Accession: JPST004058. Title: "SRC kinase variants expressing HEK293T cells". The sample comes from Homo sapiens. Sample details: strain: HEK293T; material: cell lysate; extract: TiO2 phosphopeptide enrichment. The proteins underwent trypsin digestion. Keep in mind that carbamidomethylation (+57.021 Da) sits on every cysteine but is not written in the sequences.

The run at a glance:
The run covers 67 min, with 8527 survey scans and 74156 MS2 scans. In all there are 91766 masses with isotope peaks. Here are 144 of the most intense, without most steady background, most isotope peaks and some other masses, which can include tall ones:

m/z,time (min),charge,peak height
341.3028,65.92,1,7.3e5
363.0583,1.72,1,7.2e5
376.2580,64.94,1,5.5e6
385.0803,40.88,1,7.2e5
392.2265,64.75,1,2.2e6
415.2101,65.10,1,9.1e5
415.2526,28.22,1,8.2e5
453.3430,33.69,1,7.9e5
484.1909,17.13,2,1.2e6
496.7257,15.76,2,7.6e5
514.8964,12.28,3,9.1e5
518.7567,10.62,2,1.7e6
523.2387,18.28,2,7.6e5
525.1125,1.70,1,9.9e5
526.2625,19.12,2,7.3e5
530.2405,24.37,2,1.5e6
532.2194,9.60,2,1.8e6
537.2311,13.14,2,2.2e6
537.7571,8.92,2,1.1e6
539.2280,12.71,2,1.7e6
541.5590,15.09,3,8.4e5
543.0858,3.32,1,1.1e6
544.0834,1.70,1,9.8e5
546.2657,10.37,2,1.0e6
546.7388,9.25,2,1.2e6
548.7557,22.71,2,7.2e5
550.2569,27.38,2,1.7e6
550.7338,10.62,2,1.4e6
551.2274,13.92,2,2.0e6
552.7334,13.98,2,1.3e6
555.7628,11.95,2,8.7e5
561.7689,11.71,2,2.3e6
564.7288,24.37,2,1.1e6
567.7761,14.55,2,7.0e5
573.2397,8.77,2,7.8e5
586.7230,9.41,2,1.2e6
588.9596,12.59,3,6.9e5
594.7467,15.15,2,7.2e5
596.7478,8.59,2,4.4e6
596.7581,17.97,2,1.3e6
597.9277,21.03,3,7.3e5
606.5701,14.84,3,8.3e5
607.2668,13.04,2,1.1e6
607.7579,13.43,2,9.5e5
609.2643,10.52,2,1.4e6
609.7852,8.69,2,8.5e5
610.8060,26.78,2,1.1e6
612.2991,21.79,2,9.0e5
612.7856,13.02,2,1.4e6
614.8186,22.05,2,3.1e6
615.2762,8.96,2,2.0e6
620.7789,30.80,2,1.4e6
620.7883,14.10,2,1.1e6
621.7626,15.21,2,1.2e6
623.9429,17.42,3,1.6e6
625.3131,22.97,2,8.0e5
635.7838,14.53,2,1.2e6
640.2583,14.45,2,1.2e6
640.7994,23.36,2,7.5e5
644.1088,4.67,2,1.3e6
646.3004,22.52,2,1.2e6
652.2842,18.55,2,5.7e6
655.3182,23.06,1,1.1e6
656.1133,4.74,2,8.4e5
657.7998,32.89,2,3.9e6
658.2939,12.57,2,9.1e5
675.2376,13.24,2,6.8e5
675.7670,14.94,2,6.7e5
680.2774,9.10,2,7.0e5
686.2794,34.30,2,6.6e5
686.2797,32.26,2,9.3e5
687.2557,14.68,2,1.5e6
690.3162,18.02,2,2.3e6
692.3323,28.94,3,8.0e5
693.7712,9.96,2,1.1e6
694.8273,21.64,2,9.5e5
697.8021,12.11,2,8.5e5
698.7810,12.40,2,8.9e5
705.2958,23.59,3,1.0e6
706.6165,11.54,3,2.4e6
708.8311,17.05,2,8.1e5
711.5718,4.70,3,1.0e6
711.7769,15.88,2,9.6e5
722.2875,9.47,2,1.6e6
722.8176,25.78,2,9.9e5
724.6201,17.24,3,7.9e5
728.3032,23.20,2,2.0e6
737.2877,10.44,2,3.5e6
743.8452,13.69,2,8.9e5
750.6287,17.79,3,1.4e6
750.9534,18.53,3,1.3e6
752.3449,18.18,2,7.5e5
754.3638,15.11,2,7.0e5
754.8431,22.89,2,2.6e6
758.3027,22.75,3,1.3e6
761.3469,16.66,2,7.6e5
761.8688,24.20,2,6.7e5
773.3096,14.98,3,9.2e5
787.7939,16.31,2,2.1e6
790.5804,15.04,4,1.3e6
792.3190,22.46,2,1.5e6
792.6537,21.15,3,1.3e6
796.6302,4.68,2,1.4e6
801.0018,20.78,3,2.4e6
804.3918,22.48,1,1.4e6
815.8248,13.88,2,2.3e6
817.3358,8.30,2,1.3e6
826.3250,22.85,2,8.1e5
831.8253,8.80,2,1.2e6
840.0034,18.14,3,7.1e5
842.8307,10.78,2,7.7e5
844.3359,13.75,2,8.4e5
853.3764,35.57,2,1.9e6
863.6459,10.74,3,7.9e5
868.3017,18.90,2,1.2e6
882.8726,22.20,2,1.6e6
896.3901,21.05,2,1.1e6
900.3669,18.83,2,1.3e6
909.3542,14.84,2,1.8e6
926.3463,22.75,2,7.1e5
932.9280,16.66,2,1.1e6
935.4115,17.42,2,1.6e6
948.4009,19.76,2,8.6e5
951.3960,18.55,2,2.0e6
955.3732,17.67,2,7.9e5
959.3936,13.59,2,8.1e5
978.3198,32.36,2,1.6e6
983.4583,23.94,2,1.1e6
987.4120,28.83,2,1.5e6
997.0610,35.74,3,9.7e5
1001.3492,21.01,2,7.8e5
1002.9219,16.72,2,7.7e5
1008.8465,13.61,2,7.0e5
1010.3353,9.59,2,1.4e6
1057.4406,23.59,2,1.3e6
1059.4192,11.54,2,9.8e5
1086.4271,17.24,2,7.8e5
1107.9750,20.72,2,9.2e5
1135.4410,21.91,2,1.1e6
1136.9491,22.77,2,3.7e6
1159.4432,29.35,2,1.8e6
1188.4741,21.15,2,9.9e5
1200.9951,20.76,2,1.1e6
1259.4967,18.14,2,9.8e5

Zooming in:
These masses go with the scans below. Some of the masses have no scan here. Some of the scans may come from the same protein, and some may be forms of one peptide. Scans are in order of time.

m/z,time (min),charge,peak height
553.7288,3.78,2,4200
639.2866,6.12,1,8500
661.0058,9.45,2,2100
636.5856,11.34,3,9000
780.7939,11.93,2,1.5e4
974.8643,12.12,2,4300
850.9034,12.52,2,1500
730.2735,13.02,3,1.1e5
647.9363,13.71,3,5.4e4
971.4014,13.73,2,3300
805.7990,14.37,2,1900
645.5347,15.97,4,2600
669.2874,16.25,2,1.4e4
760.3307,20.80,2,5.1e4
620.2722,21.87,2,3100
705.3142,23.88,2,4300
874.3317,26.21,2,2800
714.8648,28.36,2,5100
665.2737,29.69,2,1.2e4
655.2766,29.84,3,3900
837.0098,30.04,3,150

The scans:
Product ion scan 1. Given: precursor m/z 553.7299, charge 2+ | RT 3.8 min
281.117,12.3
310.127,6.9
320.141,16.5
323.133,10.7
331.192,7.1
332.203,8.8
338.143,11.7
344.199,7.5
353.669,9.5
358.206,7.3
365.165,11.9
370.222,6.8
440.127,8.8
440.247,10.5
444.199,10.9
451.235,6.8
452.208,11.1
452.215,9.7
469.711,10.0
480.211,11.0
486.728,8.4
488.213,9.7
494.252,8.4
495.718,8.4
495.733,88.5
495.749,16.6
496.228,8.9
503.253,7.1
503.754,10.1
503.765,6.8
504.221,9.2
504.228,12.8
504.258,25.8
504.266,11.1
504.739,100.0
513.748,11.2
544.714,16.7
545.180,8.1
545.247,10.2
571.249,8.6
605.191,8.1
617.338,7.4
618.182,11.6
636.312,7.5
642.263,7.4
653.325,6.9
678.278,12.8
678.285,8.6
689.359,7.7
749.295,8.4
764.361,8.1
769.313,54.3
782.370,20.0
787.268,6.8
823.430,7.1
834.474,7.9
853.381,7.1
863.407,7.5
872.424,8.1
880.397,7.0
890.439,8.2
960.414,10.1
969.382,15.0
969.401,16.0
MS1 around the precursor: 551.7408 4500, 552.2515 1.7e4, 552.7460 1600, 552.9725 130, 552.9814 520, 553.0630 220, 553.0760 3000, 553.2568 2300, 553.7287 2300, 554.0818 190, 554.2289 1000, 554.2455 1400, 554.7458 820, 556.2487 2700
Top candidate: HAEPSSS[Phospho]PSK [40%] / HAEPS[Phospho]SSPSK [20%] / HAEPSS[Phospho]SPSK [20%] / HAEPSSSPS[Phospho]K [5%]
The doubt is over which residue is modified.
Annotated peaks for the leading candidate: 320.141 b3-H2O, 331.192 y3, 338.143 b3, 504.221 b5-H2O, 504.739 parent-H3PO4++, 544.714 parent-H2O++, 678.285 b7-H3PO4, 769.313 y7, 969.401 y9

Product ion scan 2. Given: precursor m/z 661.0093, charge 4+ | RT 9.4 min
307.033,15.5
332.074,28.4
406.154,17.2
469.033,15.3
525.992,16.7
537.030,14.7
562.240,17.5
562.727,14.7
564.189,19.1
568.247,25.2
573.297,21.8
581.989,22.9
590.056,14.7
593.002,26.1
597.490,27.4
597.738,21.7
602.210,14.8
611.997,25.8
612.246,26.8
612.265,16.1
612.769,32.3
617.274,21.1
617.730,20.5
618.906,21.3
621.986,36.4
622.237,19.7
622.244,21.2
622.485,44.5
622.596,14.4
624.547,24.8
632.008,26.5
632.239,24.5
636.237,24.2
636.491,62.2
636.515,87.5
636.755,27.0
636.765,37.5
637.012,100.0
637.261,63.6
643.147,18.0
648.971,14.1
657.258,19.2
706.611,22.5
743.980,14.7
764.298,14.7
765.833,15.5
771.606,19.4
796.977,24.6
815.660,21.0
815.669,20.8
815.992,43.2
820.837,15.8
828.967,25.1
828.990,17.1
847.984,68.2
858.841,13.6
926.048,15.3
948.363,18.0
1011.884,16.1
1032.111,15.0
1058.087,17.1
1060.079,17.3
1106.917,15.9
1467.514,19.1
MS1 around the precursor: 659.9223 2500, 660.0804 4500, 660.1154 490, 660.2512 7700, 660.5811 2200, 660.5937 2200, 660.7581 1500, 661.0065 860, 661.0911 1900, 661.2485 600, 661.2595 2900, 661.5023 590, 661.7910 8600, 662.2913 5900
Top candidate: no peptide assigned

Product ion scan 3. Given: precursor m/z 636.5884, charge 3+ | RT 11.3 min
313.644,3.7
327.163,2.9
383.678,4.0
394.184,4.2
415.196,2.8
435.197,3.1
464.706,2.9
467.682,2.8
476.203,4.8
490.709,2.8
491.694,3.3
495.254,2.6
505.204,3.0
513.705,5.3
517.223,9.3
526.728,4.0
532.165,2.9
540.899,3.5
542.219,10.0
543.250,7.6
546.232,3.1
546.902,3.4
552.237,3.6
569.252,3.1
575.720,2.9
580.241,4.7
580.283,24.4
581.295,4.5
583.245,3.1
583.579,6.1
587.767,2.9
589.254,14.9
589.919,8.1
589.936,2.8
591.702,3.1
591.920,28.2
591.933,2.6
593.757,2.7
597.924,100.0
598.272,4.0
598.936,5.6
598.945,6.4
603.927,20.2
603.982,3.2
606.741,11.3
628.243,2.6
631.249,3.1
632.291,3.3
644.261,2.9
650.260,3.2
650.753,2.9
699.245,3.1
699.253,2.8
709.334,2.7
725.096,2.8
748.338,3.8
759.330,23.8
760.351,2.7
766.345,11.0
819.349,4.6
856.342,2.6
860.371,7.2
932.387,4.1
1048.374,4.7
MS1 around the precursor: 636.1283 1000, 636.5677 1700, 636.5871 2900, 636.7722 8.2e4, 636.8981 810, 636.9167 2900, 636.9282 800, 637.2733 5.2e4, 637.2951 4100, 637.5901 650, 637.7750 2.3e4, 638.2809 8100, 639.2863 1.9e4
Top candidate: REEQTDTS[Phospho]DGESVTHH [98%]
Annotated peaks: 313.644 b5-H2O++, 383.678 y7++, 394.184 y3, 415.196 b3, 543.250 b4, 580.283 y5, 591.702 b10-NH3++, 603.927 parent-H3PO4+++, 699.245 b12-H2O++, 709.334 y6, 748.338 y7-H2O, 759.330 b6, 766.345 y7, 860.371 b7, 1048.374 y9

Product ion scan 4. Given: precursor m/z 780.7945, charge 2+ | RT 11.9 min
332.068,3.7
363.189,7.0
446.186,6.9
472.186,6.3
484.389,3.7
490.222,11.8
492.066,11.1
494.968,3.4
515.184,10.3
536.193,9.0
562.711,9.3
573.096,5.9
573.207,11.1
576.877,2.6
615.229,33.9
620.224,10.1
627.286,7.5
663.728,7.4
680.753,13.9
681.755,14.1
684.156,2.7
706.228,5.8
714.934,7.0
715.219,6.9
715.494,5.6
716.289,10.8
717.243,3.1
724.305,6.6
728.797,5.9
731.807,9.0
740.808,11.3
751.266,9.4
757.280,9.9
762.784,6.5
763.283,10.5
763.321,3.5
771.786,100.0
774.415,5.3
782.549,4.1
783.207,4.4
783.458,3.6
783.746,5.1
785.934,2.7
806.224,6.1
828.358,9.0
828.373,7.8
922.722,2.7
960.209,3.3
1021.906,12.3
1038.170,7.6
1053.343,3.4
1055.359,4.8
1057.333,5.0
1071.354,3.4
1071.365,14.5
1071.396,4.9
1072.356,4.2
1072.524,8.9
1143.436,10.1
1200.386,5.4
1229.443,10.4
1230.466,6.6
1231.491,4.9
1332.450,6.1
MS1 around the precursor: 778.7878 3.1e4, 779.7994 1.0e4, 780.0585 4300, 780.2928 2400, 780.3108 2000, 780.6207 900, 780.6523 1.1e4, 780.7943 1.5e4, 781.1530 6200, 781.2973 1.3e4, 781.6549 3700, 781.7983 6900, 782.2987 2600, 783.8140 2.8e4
Top candidate: EAMSAY[Phospho]NSHEEGR [99%]
Annotated peaks: 472.186 b5-H2O, 490.222 y4, 536.193 b9++, 562.711 y9-H2O++, 615.229 y10++, 627.286 y5, 680.753 y11++, 715.219 b6-H2O, 731.807 parent-H3PO4++, 771.786 parent-H2O++, 828.358 y7, 1053.343 b9-H2O, 1071.365 b9, 1071.396 y8, 1200.386 b10, 1229.443 y10

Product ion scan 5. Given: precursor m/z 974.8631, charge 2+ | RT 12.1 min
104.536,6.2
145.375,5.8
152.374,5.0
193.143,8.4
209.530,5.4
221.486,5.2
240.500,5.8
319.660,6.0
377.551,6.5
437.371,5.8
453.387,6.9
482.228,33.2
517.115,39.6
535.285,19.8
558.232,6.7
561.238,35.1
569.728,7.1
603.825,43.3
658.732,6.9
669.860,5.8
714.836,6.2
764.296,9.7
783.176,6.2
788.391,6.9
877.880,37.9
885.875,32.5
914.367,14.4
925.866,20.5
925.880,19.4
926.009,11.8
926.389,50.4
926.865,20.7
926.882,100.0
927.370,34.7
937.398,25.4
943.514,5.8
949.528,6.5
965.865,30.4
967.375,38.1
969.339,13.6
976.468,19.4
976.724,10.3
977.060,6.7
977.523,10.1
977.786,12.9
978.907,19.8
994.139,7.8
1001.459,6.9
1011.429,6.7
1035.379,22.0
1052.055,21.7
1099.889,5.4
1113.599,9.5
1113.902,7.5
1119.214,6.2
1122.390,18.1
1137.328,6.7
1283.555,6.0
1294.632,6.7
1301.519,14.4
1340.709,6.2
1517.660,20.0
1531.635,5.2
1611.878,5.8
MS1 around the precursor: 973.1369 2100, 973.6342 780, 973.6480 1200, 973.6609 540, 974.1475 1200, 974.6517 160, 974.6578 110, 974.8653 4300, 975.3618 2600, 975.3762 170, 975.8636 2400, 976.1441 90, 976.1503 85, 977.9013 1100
Top candidate: HKSES[Phospho]PCESPY[Phospho]PNEK [80%] / HKS[Phospho]ESPCESPY[Phospho]PNEK [10%]
The doubt is over which residue is modified.
Annotated peaks for the leading candidate: 482.228 b4, 561.238 b10-H3PO4++, 914.367 y7, 925.880 parent-H3PO4++, 937.398 b8-H3PO4, 965.865 parent-H2O++, 1035.379 b8, 1122.390 b9

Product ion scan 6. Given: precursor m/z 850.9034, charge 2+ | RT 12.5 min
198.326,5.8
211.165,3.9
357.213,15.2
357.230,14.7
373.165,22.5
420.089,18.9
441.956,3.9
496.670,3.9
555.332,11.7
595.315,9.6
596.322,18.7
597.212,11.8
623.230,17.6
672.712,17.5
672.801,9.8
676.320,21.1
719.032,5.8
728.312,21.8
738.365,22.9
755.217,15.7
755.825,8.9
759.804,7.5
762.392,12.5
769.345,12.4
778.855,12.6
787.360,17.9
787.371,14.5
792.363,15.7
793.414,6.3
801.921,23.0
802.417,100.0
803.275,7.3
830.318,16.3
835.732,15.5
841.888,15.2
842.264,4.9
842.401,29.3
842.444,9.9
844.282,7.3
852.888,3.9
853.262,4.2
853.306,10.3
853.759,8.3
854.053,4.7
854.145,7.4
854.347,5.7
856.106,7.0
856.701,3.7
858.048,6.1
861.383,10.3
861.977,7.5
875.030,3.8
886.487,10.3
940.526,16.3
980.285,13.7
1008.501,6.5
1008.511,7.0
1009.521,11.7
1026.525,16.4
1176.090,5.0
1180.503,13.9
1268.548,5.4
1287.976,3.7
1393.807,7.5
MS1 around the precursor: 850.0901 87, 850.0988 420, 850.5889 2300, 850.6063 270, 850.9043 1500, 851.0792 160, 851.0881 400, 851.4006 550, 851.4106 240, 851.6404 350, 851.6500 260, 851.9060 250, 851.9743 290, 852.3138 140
Top candidate: KIDT[Phospho]HPSPSHSSTVK [45%] / KIDTHPS[Phospho]PSHSSTVK [45%]
The doubt is over which residue is modified.
Annotated peaks for the leading candidate: 357.213 b3, 672.801 y12++, 728.312 b13++, 769.345 b14-NH3++, 801.921 parent-H3PO4++, 841.888 parent-H2O++, 842.401 parent-NH3++, 842.444 y8, 1008.511 y10-H2O, 1026.525 y10, 1180.503 b10

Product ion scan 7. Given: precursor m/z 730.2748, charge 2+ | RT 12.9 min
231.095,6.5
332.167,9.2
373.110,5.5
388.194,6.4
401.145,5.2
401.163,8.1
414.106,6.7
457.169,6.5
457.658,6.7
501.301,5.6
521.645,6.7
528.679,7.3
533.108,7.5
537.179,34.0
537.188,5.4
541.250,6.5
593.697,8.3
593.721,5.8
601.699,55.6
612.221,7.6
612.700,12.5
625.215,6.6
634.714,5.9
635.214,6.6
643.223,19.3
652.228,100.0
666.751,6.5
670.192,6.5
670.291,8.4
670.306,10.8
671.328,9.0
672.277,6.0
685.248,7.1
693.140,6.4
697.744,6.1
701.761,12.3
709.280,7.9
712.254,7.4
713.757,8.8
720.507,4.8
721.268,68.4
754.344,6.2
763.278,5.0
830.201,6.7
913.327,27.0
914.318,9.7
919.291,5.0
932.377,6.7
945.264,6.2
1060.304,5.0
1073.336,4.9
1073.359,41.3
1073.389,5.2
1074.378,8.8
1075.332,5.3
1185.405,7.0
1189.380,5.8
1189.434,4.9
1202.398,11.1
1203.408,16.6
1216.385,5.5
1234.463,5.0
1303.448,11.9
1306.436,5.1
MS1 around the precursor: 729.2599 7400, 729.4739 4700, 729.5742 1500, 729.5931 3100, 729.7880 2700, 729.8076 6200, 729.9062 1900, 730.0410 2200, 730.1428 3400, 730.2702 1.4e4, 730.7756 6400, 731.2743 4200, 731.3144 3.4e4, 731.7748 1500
Top candidate: GVTECY[Phospho]ECHPK [99%]
Annotated peaks: 231.095 int TE, 457.169 y6++, 533.108 int ECY[Phospho], 537.179 y7++, 541.250 y4, 601.699 y8++, 643.223 y9-H2O++, 652.228 y9++, 670.291 y5, 693.140 int CY[Phospho]EC, 701.761 y10++, 721.268 parent-H2O++, 913.327 y6, 919.291 b7, 1073.359 y7, 1202.398 y8, 1216.385 b9, 1303.448 y9

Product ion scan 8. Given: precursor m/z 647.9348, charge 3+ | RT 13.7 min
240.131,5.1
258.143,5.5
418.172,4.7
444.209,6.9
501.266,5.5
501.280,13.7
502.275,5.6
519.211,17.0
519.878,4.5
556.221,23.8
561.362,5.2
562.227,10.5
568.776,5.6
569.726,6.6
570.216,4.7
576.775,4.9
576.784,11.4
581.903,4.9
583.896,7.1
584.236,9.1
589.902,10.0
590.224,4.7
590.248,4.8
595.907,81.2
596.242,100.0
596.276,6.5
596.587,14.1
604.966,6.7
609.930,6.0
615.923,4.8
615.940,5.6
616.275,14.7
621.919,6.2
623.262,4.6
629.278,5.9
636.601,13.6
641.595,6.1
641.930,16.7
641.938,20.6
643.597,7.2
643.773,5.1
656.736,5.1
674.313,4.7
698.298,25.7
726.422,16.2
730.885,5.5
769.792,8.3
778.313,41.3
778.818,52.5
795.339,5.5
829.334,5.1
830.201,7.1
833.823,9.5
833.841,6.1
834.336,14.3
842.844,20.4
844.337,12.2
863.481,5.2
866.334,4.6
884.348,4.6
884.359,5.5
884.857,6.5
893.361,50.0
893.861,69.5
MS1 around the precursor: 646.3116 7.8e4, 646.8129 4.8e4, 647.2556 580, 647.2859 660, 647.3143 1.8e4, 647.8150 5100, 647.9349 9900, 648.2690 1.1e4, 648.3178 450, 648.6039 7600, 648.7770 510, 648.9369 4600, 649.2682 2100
Relative to scan 7, the neutral mass is about 482.25 Da heavier. Moved by the same mass, divided by the ion's charge: that scan's y6++ to 698.298 (y10++ here), y7++ to 778.313 (y11++ here), y9++ to 893.361 (y13++ here).
Top candidate: GVTECY[Phospho]ECHPKPTQR [99%]
Annotated peaks: 240.131 b3-H2O, 258.143 b3, 501.280 y4, 562.227 y12+++, 576.784 y9++, 595.907 y13+++, 596.242 y13+++ 13C, 641.930 parent-H2O+++, 698.298 y10++, 726.422 y6, 769.792 b12++, 778.313 y11++, 778.818 y11++ 13C, 833.823 y12-H2O++, 834.336 y12-NH3++, 842.844 y12++, 863.481 y7, 884.348 b14++, 884.857 y13-NH3++, 893.361 y13++, 893.861 y13++ 13C

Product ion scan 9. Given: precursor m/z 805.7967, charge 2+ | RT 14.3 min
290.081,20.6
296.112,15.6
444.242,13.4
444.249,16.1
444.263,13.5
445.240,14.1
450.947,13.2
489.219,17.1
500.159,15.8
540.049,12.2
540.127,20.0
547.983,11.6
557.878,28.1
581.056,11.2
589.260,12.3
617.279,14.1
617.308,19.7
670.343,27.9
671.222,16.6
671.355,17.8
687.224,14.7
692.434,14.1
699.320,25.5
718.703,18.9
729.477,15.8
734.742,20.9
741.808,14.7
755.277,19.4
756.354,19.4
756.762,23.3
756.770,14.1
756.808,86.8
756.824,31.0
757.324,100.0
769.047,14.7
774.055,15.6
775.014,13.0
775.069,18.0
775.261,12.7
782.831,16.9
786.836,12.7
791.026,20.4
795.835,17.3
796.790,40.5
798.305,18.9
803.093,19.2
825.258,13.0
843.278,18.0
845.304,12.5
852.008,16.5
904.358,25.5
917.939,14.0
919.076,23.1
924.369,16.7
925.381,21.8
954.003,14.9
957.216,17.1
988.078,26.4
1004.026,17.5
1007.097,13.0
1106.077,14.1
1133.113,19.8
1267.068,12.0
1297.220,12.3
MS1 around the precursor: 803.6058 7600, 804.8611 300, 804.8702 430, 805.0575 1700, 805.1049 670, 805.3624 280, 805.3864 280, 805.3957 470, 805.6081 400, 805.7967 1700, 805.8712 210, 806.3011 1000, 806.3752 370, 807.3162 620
Top candidate: unassigned

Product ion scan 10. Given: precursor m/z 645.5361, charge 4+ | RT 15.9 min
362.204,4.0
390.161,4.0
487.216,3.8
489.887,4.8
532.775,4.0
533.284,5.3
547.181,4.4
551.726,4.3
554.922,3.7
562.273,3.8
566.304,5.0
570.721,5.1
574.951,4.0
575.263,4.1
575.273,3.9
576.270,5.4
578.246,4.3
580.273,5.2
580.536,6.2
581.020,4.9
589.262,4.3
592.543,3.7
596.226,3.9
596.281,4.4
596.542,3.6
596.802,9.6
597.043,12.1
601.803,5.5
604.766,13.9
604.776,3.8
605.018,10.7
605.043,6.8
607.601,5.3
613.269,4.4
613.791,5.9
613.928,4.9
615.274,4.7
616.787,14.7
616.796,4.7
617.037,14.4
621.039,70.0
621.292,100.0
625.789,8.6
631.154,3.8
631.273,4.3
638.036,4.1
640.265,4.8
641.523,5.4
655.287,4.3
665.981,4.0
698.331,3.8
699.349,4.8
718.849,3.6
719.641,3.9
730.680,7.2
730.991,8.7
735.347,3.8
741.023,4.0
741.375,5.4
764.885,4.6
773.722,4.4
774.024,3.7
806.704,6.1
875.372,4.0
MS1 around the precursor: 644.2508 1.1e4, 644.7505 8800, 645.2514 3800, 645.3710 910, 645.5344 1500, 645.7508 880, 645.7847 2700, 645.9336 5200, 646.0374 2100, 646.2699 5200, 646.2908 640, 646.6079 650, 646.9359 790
Top candidate: YPEPERPS[Phospho]SRAS[Phospho]HSSERPPPR [10%] / YPEPERPSS[Phospho]RAS[Phospho]HSSERPPPR [10%] / YPEPERPS[Phospho]SRASHSS[Phospho]ERPPPR [10%] / YPEPERPS[Phospho]SRASHS[Phospho]SERPPPR [10%]
The doubt is over which residue is modified.
Annotated peaks for the leading candidate: 390.161 b3, 487.216 b4, 601.803 y11-H3PO4++, 604.766 y20++++, 605.018 y20++++ 13C, 615.274 y10++, 621.039 parent-H3PO4++++, 621.292 parent-H3PO4++++ 13C, 631.273 b10-H2O++, 640.265 b10++, 655.287 y16+++

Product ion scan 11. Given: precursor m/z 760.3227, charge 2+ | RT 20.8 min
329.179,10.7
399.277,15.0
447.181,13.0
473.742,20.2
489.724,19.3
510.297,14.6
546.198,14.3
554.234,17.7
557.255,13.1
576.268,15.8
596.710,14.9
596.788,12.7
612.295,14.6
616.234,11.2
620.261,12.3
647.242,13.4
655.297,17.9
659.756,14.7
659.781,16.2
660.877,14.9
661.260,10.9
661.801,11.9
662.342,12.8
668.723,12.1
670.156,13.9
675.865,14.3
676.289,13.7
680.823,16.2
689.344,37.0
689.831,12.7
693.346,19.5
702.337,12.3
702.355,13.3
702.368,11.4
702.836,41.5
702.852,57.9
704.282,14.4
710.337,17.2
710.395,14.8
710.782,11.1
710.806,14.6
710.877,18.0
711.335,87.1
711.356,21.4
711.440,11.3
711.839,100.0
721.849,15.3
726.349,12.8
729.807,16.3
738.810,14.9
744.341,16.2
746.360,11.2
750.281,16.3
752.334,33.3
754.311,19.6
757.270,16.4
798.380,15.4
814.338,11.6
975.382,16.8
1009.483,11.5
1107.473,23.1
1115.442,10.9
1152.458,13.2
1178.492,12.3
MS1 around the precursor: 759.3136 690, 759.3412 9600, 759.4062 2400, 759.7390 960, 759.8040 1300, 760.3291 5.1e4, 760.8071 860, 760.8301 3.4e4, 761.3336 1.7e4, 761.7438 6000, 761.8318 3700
Top candidate: unassigned

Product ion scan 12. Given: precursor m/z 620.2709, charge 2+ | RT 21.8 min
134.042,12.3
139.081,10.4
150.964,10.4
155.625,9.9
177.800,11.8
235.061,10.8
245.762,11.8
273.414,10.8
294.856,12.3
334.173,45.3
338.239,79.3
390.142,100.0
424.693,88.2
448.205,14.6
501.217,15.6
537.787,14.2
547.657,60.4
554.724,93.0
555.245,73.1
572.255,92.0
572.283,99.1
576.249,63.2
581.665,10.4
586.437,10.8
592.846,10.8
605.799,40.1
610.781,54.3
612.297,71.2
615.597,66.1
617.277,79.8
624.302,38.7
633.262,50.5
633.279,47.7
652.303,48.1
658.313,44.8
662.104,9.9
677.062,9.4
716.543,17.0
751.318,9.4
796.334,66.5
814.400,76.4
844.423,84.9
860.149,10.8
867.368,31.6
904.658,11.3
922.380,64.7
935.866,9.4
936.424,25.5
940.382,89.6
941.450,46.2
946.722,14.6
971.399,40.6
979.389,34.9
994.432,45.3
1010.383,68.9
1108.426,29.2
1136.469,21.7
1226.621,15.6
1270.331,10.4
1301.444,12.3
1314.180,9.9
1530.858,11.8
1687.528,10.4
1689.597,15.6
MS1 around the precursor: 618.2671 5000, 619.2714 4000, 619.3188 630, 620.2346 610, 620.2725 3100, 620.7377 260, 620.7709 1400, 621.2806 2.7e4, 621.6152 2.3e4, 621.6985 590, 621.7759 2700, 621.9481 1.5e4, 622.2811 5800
Top candidate: LGEGSYGSVY[Phospho]K [99%]
Annotated peaks: 390.142 y2, 554.724 y10-H2O++, 576.249 y4, 633.262 y5, 751.318 b8, 796.334 y6, 922.380 y8-H2O, 940.382 y8, 1108.426 y10-H2O

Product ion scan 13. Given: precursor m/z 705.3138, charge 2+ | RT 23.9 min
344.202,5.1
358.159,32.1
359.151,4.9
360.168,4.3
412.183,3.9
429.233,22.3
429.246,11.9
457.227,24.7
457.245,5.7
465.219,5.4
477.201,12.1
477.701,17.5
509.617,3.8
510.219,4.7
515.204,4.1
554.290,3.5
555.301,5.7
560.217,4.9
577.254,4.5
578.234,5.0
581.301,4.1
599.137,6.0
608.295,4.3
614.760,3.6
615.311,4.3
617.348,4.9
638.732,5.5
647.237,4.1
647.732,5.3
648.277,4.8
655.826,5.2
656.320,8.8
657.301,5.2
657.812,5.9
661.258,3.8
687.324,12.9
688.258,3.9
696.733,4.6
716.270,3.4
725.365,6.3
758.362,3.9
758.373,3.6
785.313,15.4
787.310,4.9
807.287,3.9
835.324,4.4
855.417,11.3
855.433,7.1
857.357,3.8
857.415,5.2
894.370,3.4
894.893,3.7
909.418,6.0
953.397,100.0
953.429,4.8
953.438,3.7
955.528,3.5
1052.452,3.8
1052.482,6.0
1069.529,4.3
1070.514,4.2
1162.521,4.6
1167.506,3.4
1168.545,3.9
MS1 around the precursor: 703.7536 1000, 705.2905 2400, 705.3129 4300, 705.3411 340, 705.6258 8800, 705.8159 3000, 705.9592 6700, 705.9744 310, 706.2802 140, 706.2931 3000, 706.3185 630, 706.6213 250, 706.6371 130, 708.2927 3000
Top candidate: IEDVPAPSTS[Phospho]ADK [50%] / IEDVPAPS[Phospho]TSADK [25%] / IEDVPAPST[Phospho]SADK [20%]
The doubt is over which residue is modified.
Annotated peaks for the leading candidate: 358.159 b3, 429.233 a4, 457.227 b4, 477.201 y9++, 554.290 b5, 656.320 parent-H3PO4++, 687.324 y7-H3PO4, 688.258 y6, 758.373 y8-H3PO4, 785.313 y7, 855.417 y9-H3PO4, 953.397 y9, 1052.452 y10, 1069.529 y11-H3PO4, 1167.506 y11

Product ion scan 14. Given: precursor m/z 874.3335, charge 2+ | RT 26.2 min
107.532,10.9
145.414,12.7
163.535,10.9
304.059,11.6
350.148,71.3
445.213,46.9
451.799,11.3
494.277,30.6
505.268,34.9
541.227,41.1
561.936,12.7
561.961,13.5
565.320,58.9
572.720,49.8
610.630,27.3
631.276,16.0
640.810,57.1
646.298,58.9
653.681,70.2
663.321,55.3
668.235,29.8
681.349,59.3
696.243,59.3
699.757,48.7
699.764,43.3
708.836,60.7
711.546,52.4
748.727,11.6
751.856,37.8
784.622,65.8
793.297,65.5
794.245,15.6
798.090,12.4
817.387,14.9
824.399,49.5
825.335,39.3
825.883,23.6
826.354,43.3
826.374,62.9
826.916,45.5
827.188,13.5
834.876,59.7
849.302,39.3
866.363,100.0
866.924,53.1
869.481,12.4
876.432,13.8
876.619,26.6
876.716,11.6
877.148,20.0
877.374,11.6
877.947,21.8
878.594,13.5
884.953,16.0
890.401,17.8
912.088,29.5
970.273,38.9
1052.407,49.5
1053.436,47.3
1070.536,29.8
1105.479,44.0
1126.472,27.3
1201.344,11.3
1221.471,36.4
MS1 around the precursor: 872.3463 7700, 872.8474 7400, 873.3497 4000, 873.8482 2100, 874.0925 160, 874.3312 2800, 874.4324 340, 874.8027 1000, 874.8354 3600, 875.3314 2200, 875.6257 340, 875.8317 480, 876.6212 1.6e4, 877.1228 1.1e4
Top candidate: YWCDAEY[Phospho]DAYRR [85%]
Annotated peaks: 350.148 b2, 494.277 y3, 565.320 y4, 663.321 y5-NH3, 696.243 b5, 699.764 y10++, 825.335 parent-H3PO4++, 1052.407 y7, 1221.471 y9-NH3

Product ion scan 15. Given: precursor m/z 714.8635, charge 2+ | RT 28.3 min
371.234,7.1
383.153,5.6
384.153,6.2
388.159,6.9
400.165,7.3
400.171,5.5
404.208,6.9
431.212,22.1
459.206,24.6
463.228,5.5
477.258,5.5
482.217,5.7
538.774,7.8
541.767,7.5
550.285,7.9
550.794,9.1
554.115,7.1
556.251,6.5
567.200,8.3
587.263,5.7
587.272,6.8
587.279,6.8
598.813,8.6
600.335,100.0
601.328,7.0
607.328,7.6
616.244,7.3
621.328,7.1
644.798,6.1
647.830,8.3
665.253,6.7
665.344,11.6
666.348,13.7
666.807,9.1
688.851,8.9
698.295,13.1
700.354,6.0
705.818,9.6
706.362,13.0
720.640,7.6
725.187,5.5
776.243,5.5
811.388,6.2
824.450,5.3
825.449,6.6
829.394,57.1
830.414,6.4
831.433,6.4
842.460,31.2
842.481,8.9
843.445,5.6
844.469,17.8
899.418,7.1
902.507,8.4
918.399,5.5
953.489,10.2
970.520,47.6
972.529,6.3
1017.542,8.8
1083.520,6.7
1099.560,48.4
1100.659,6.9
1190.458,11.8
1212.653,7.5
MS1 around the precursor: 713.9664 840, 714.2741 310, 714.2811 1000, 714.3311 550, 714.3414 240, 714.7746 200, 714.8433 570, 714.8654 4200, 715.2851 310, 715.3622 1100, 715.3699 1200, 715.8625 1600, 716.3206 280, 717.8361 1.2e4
Top candidate: KLTQEEIKMT[Phospho]K [85%]
Annotated peaks: 587.263 y4, 600.335 b5, 700.354 y5, 811.388 y6-H2O, 824.450 b7-H2O, 829.394 y6, 842.460 b7

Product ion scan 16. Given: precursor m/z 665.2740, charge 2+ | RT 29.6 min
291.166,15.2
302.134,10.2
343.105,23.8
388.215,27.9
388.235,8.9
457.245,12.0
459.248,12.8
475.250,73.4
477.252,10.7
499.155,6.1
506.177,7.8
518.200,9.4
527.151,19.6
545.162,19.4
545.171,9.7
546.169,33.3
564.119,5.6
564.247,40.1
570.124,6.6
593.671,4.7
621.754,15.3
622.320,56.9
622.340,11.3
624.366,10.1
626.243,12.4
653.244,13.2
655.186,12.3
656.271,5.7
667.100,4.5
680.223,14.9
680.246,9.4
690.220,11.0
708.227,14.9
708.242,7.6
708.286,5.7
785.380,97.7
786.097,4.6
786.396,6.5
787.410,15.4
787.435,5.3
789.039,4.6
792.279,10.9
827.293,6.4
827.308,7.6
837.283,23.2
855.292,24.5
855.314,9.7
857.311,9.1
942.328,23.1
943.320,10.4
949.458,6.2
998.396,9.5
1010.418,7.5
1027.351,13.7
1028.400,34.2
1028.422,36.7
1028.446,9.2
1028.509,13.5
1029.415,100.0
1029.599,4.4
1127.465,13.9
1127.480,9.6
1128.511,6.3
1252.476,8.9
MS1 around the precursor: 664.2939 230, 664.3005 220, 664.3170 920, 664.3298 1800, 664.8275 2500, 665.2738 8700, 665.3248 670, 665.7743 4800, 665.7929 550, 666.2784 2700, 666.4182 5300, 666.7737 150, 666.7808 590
Top candidate: SDVY[Phospho]YFSPSGK [99%]
Annotated peaks: 291.166 y3, 302.134 b3, 343.105 int VY[Phospho], 388.215 y4, 457.245 y5-H2O, 475.250 y5, 527.151 b4-H2O, 545.162 b4, 564.247 y9++, 621.754 y10++, 622.320 y6, 656.271 parent-H2O++, 690.220 b5-H2O, 708.227 b5, 785.380 y7, 837.283 b6-H2O, 855.292 b6, 942.328 b7, 1028.422 y8, 1127.480 y9

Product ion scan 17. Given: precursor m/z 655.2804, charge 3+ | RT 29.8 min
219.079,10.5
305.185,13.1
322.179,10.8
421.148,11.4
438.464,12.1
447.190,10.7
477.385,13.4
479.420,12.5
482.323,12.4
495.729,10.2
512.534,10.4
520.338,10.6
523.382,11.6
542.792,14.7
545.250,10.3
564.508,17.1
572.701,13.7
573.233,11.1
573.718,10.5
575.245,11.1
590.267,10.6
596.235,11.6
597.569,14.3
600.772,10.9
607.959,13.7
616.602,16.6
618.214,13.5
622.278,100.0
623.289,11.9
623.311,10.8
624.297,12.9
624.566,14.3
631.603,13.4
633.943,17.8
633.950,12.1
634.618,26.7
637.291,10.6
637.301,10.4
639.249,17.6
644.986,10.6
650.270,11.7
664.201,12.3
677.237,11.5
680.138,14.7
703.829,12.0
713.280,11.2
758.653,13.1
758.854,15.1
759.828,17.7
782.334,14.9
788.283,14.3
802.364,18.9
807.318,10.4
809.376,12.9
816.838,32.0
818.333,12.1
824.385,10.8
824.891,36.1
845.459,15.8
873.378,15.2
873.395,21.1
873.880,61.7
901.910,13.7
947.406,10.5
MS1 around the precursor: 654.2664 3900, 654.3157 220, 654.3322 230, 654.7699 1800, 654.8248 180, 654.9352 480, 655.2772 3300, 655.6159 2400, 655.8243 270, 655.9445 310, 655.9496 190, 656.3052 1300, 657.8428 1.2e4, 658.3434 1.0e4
Top candidate: AM[Oxidation]LDQLMGTS[Phospho]RDGDTTR [30%] / AM[Oxidation]LDQLMGTSRDGDT[Phospho]TR [25%] / AM[Oxidation]LDQLMGTSRDGDTT[Phospho]R [20%] / AM[Oxidation]LDQLMGT[Phospho]SRDGDTTR [10%]
The doubt is over which residue is modified.
Annotated peaks for the leading candidate: 219.079 b2, 447.190 b4, 495.729 y9-H3PO4++, 573.233 y10++, 575.245 b5, 631.603 y16+++, 633.943 parent-CH4SO+++, 802.364 y7-H2O, 816.838 y14++, 824.385 y15-H3PO4++, 873.378 y15++

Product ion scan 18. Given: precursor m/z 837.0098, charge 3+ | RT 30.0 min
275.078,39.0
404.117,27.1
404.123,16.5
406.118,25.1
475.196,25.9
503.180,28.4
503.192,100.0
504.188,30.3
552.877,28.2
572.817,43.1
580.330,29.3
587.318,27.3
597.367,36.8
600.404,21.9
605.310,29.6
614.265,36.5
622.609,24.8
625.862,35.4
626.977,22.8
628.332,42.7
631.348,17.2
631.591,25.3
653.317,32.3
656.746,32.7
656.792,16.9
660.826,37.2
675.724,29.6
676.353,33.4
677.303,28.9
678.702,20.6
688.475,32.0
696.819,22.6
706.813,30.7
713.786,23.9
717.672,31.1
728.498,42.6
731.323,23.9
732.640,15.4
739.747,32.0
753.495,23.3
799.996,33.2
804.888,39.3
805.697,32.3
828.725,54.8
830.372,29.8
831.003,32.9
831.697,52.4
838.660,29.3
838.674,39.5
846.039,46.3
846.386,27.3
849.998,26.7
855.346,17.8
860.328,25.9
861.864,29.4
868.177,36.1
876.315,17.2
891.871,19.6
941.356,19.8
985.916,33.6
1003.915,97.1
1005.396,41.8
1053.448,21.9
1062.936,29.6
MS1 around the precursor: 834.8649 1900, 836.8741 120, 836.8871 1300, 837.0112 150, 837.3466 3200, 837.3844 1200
Top candidate: NCEVPEEPEDEDLVHPTY[Phospho]EK [50%] / NCEVPEEPEDEDLVHPT[Phospho]YEK [10%]
The doubt is over which residue is modified.
Annotated peaks for the leading candidate: 275.078 b2, 404.123 b3, 475.196 a4, 503.192 b4, 831.003 parent-H2O+++, 1003.915 y16++, 1053.448 y17++

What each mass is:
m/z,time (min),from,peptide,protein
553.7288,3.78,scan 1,HAEPSSS[Phospho]PSK (site uncertain),USP6NL
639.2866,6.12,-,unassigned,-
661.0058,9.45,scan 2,unassigned,-
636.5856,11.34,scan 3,REEQTDTS[Phospho]DGESVTHH,GNL1
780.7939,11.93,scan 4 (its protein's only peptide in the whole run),EAMSAY[Phospho]NSHEEGR,AGL (rests on one peptide)
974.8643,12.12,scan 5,HKSES[Phospho]PCESPY[Phospho]PNEK (site uncertain),THOC2
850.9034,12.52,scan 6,KIDT[Phospho]HPSPSHSSTVK (site uncertain),THOC2
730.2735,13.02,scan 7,GVTECY[Phospho]ECHPK,UBA2
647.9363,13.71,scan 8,GVTECY[Phospho]ECHPKPTQR,UBA2
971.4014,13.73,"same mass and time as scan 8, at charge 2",GVTECY[Phospho]ECHPKPTQR,UBA2
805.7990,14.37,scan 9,unassigned,-
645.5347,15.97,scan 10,YPEPERPS[Phospho]SRAS[Phospho]HSSERPPPR (only a guess),"SEC16A, if the peptide is right"
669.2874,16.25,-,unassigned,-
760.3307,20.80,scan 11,unassigned,-
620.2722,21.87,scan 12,LGEGSYGSVY[Phospho]K,STK4
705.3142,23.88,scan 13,IEDVPAPSTS[Phospho]ADK (site uncertain),NASP
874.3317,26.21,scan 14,YWCDAEY[Phospho]DAYRR,SEC16A
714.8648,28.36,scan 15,KLTQEEIKMT[Phospho]K,WDR87
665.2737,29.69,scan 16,SDVY[Phospho]YFSPSGK,MBD2
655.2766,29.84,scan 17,AM[Oxidation]LDQLMGTS[Phospho]RDGDTTR (site uncertain),LUC7L2
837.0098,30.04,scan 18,NCEVPEEPEDEDLVHPTY[Phospho]EK (only a guess),"MORC3, if the peptide is right"

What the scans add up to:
- Scans 5 and 6: 2 peptides of THO complex subunit 2 (THOC2, Q8NI27). These scans cover residues 1411-1425 and 1512-1526 of its 1593 residues.
- Scans 7 and 8: 2 peptides of SUMO-activating enzyme subunit 2 (UBA2, Q9UBT2). These scans cover residues 154-168 of its 640 residues.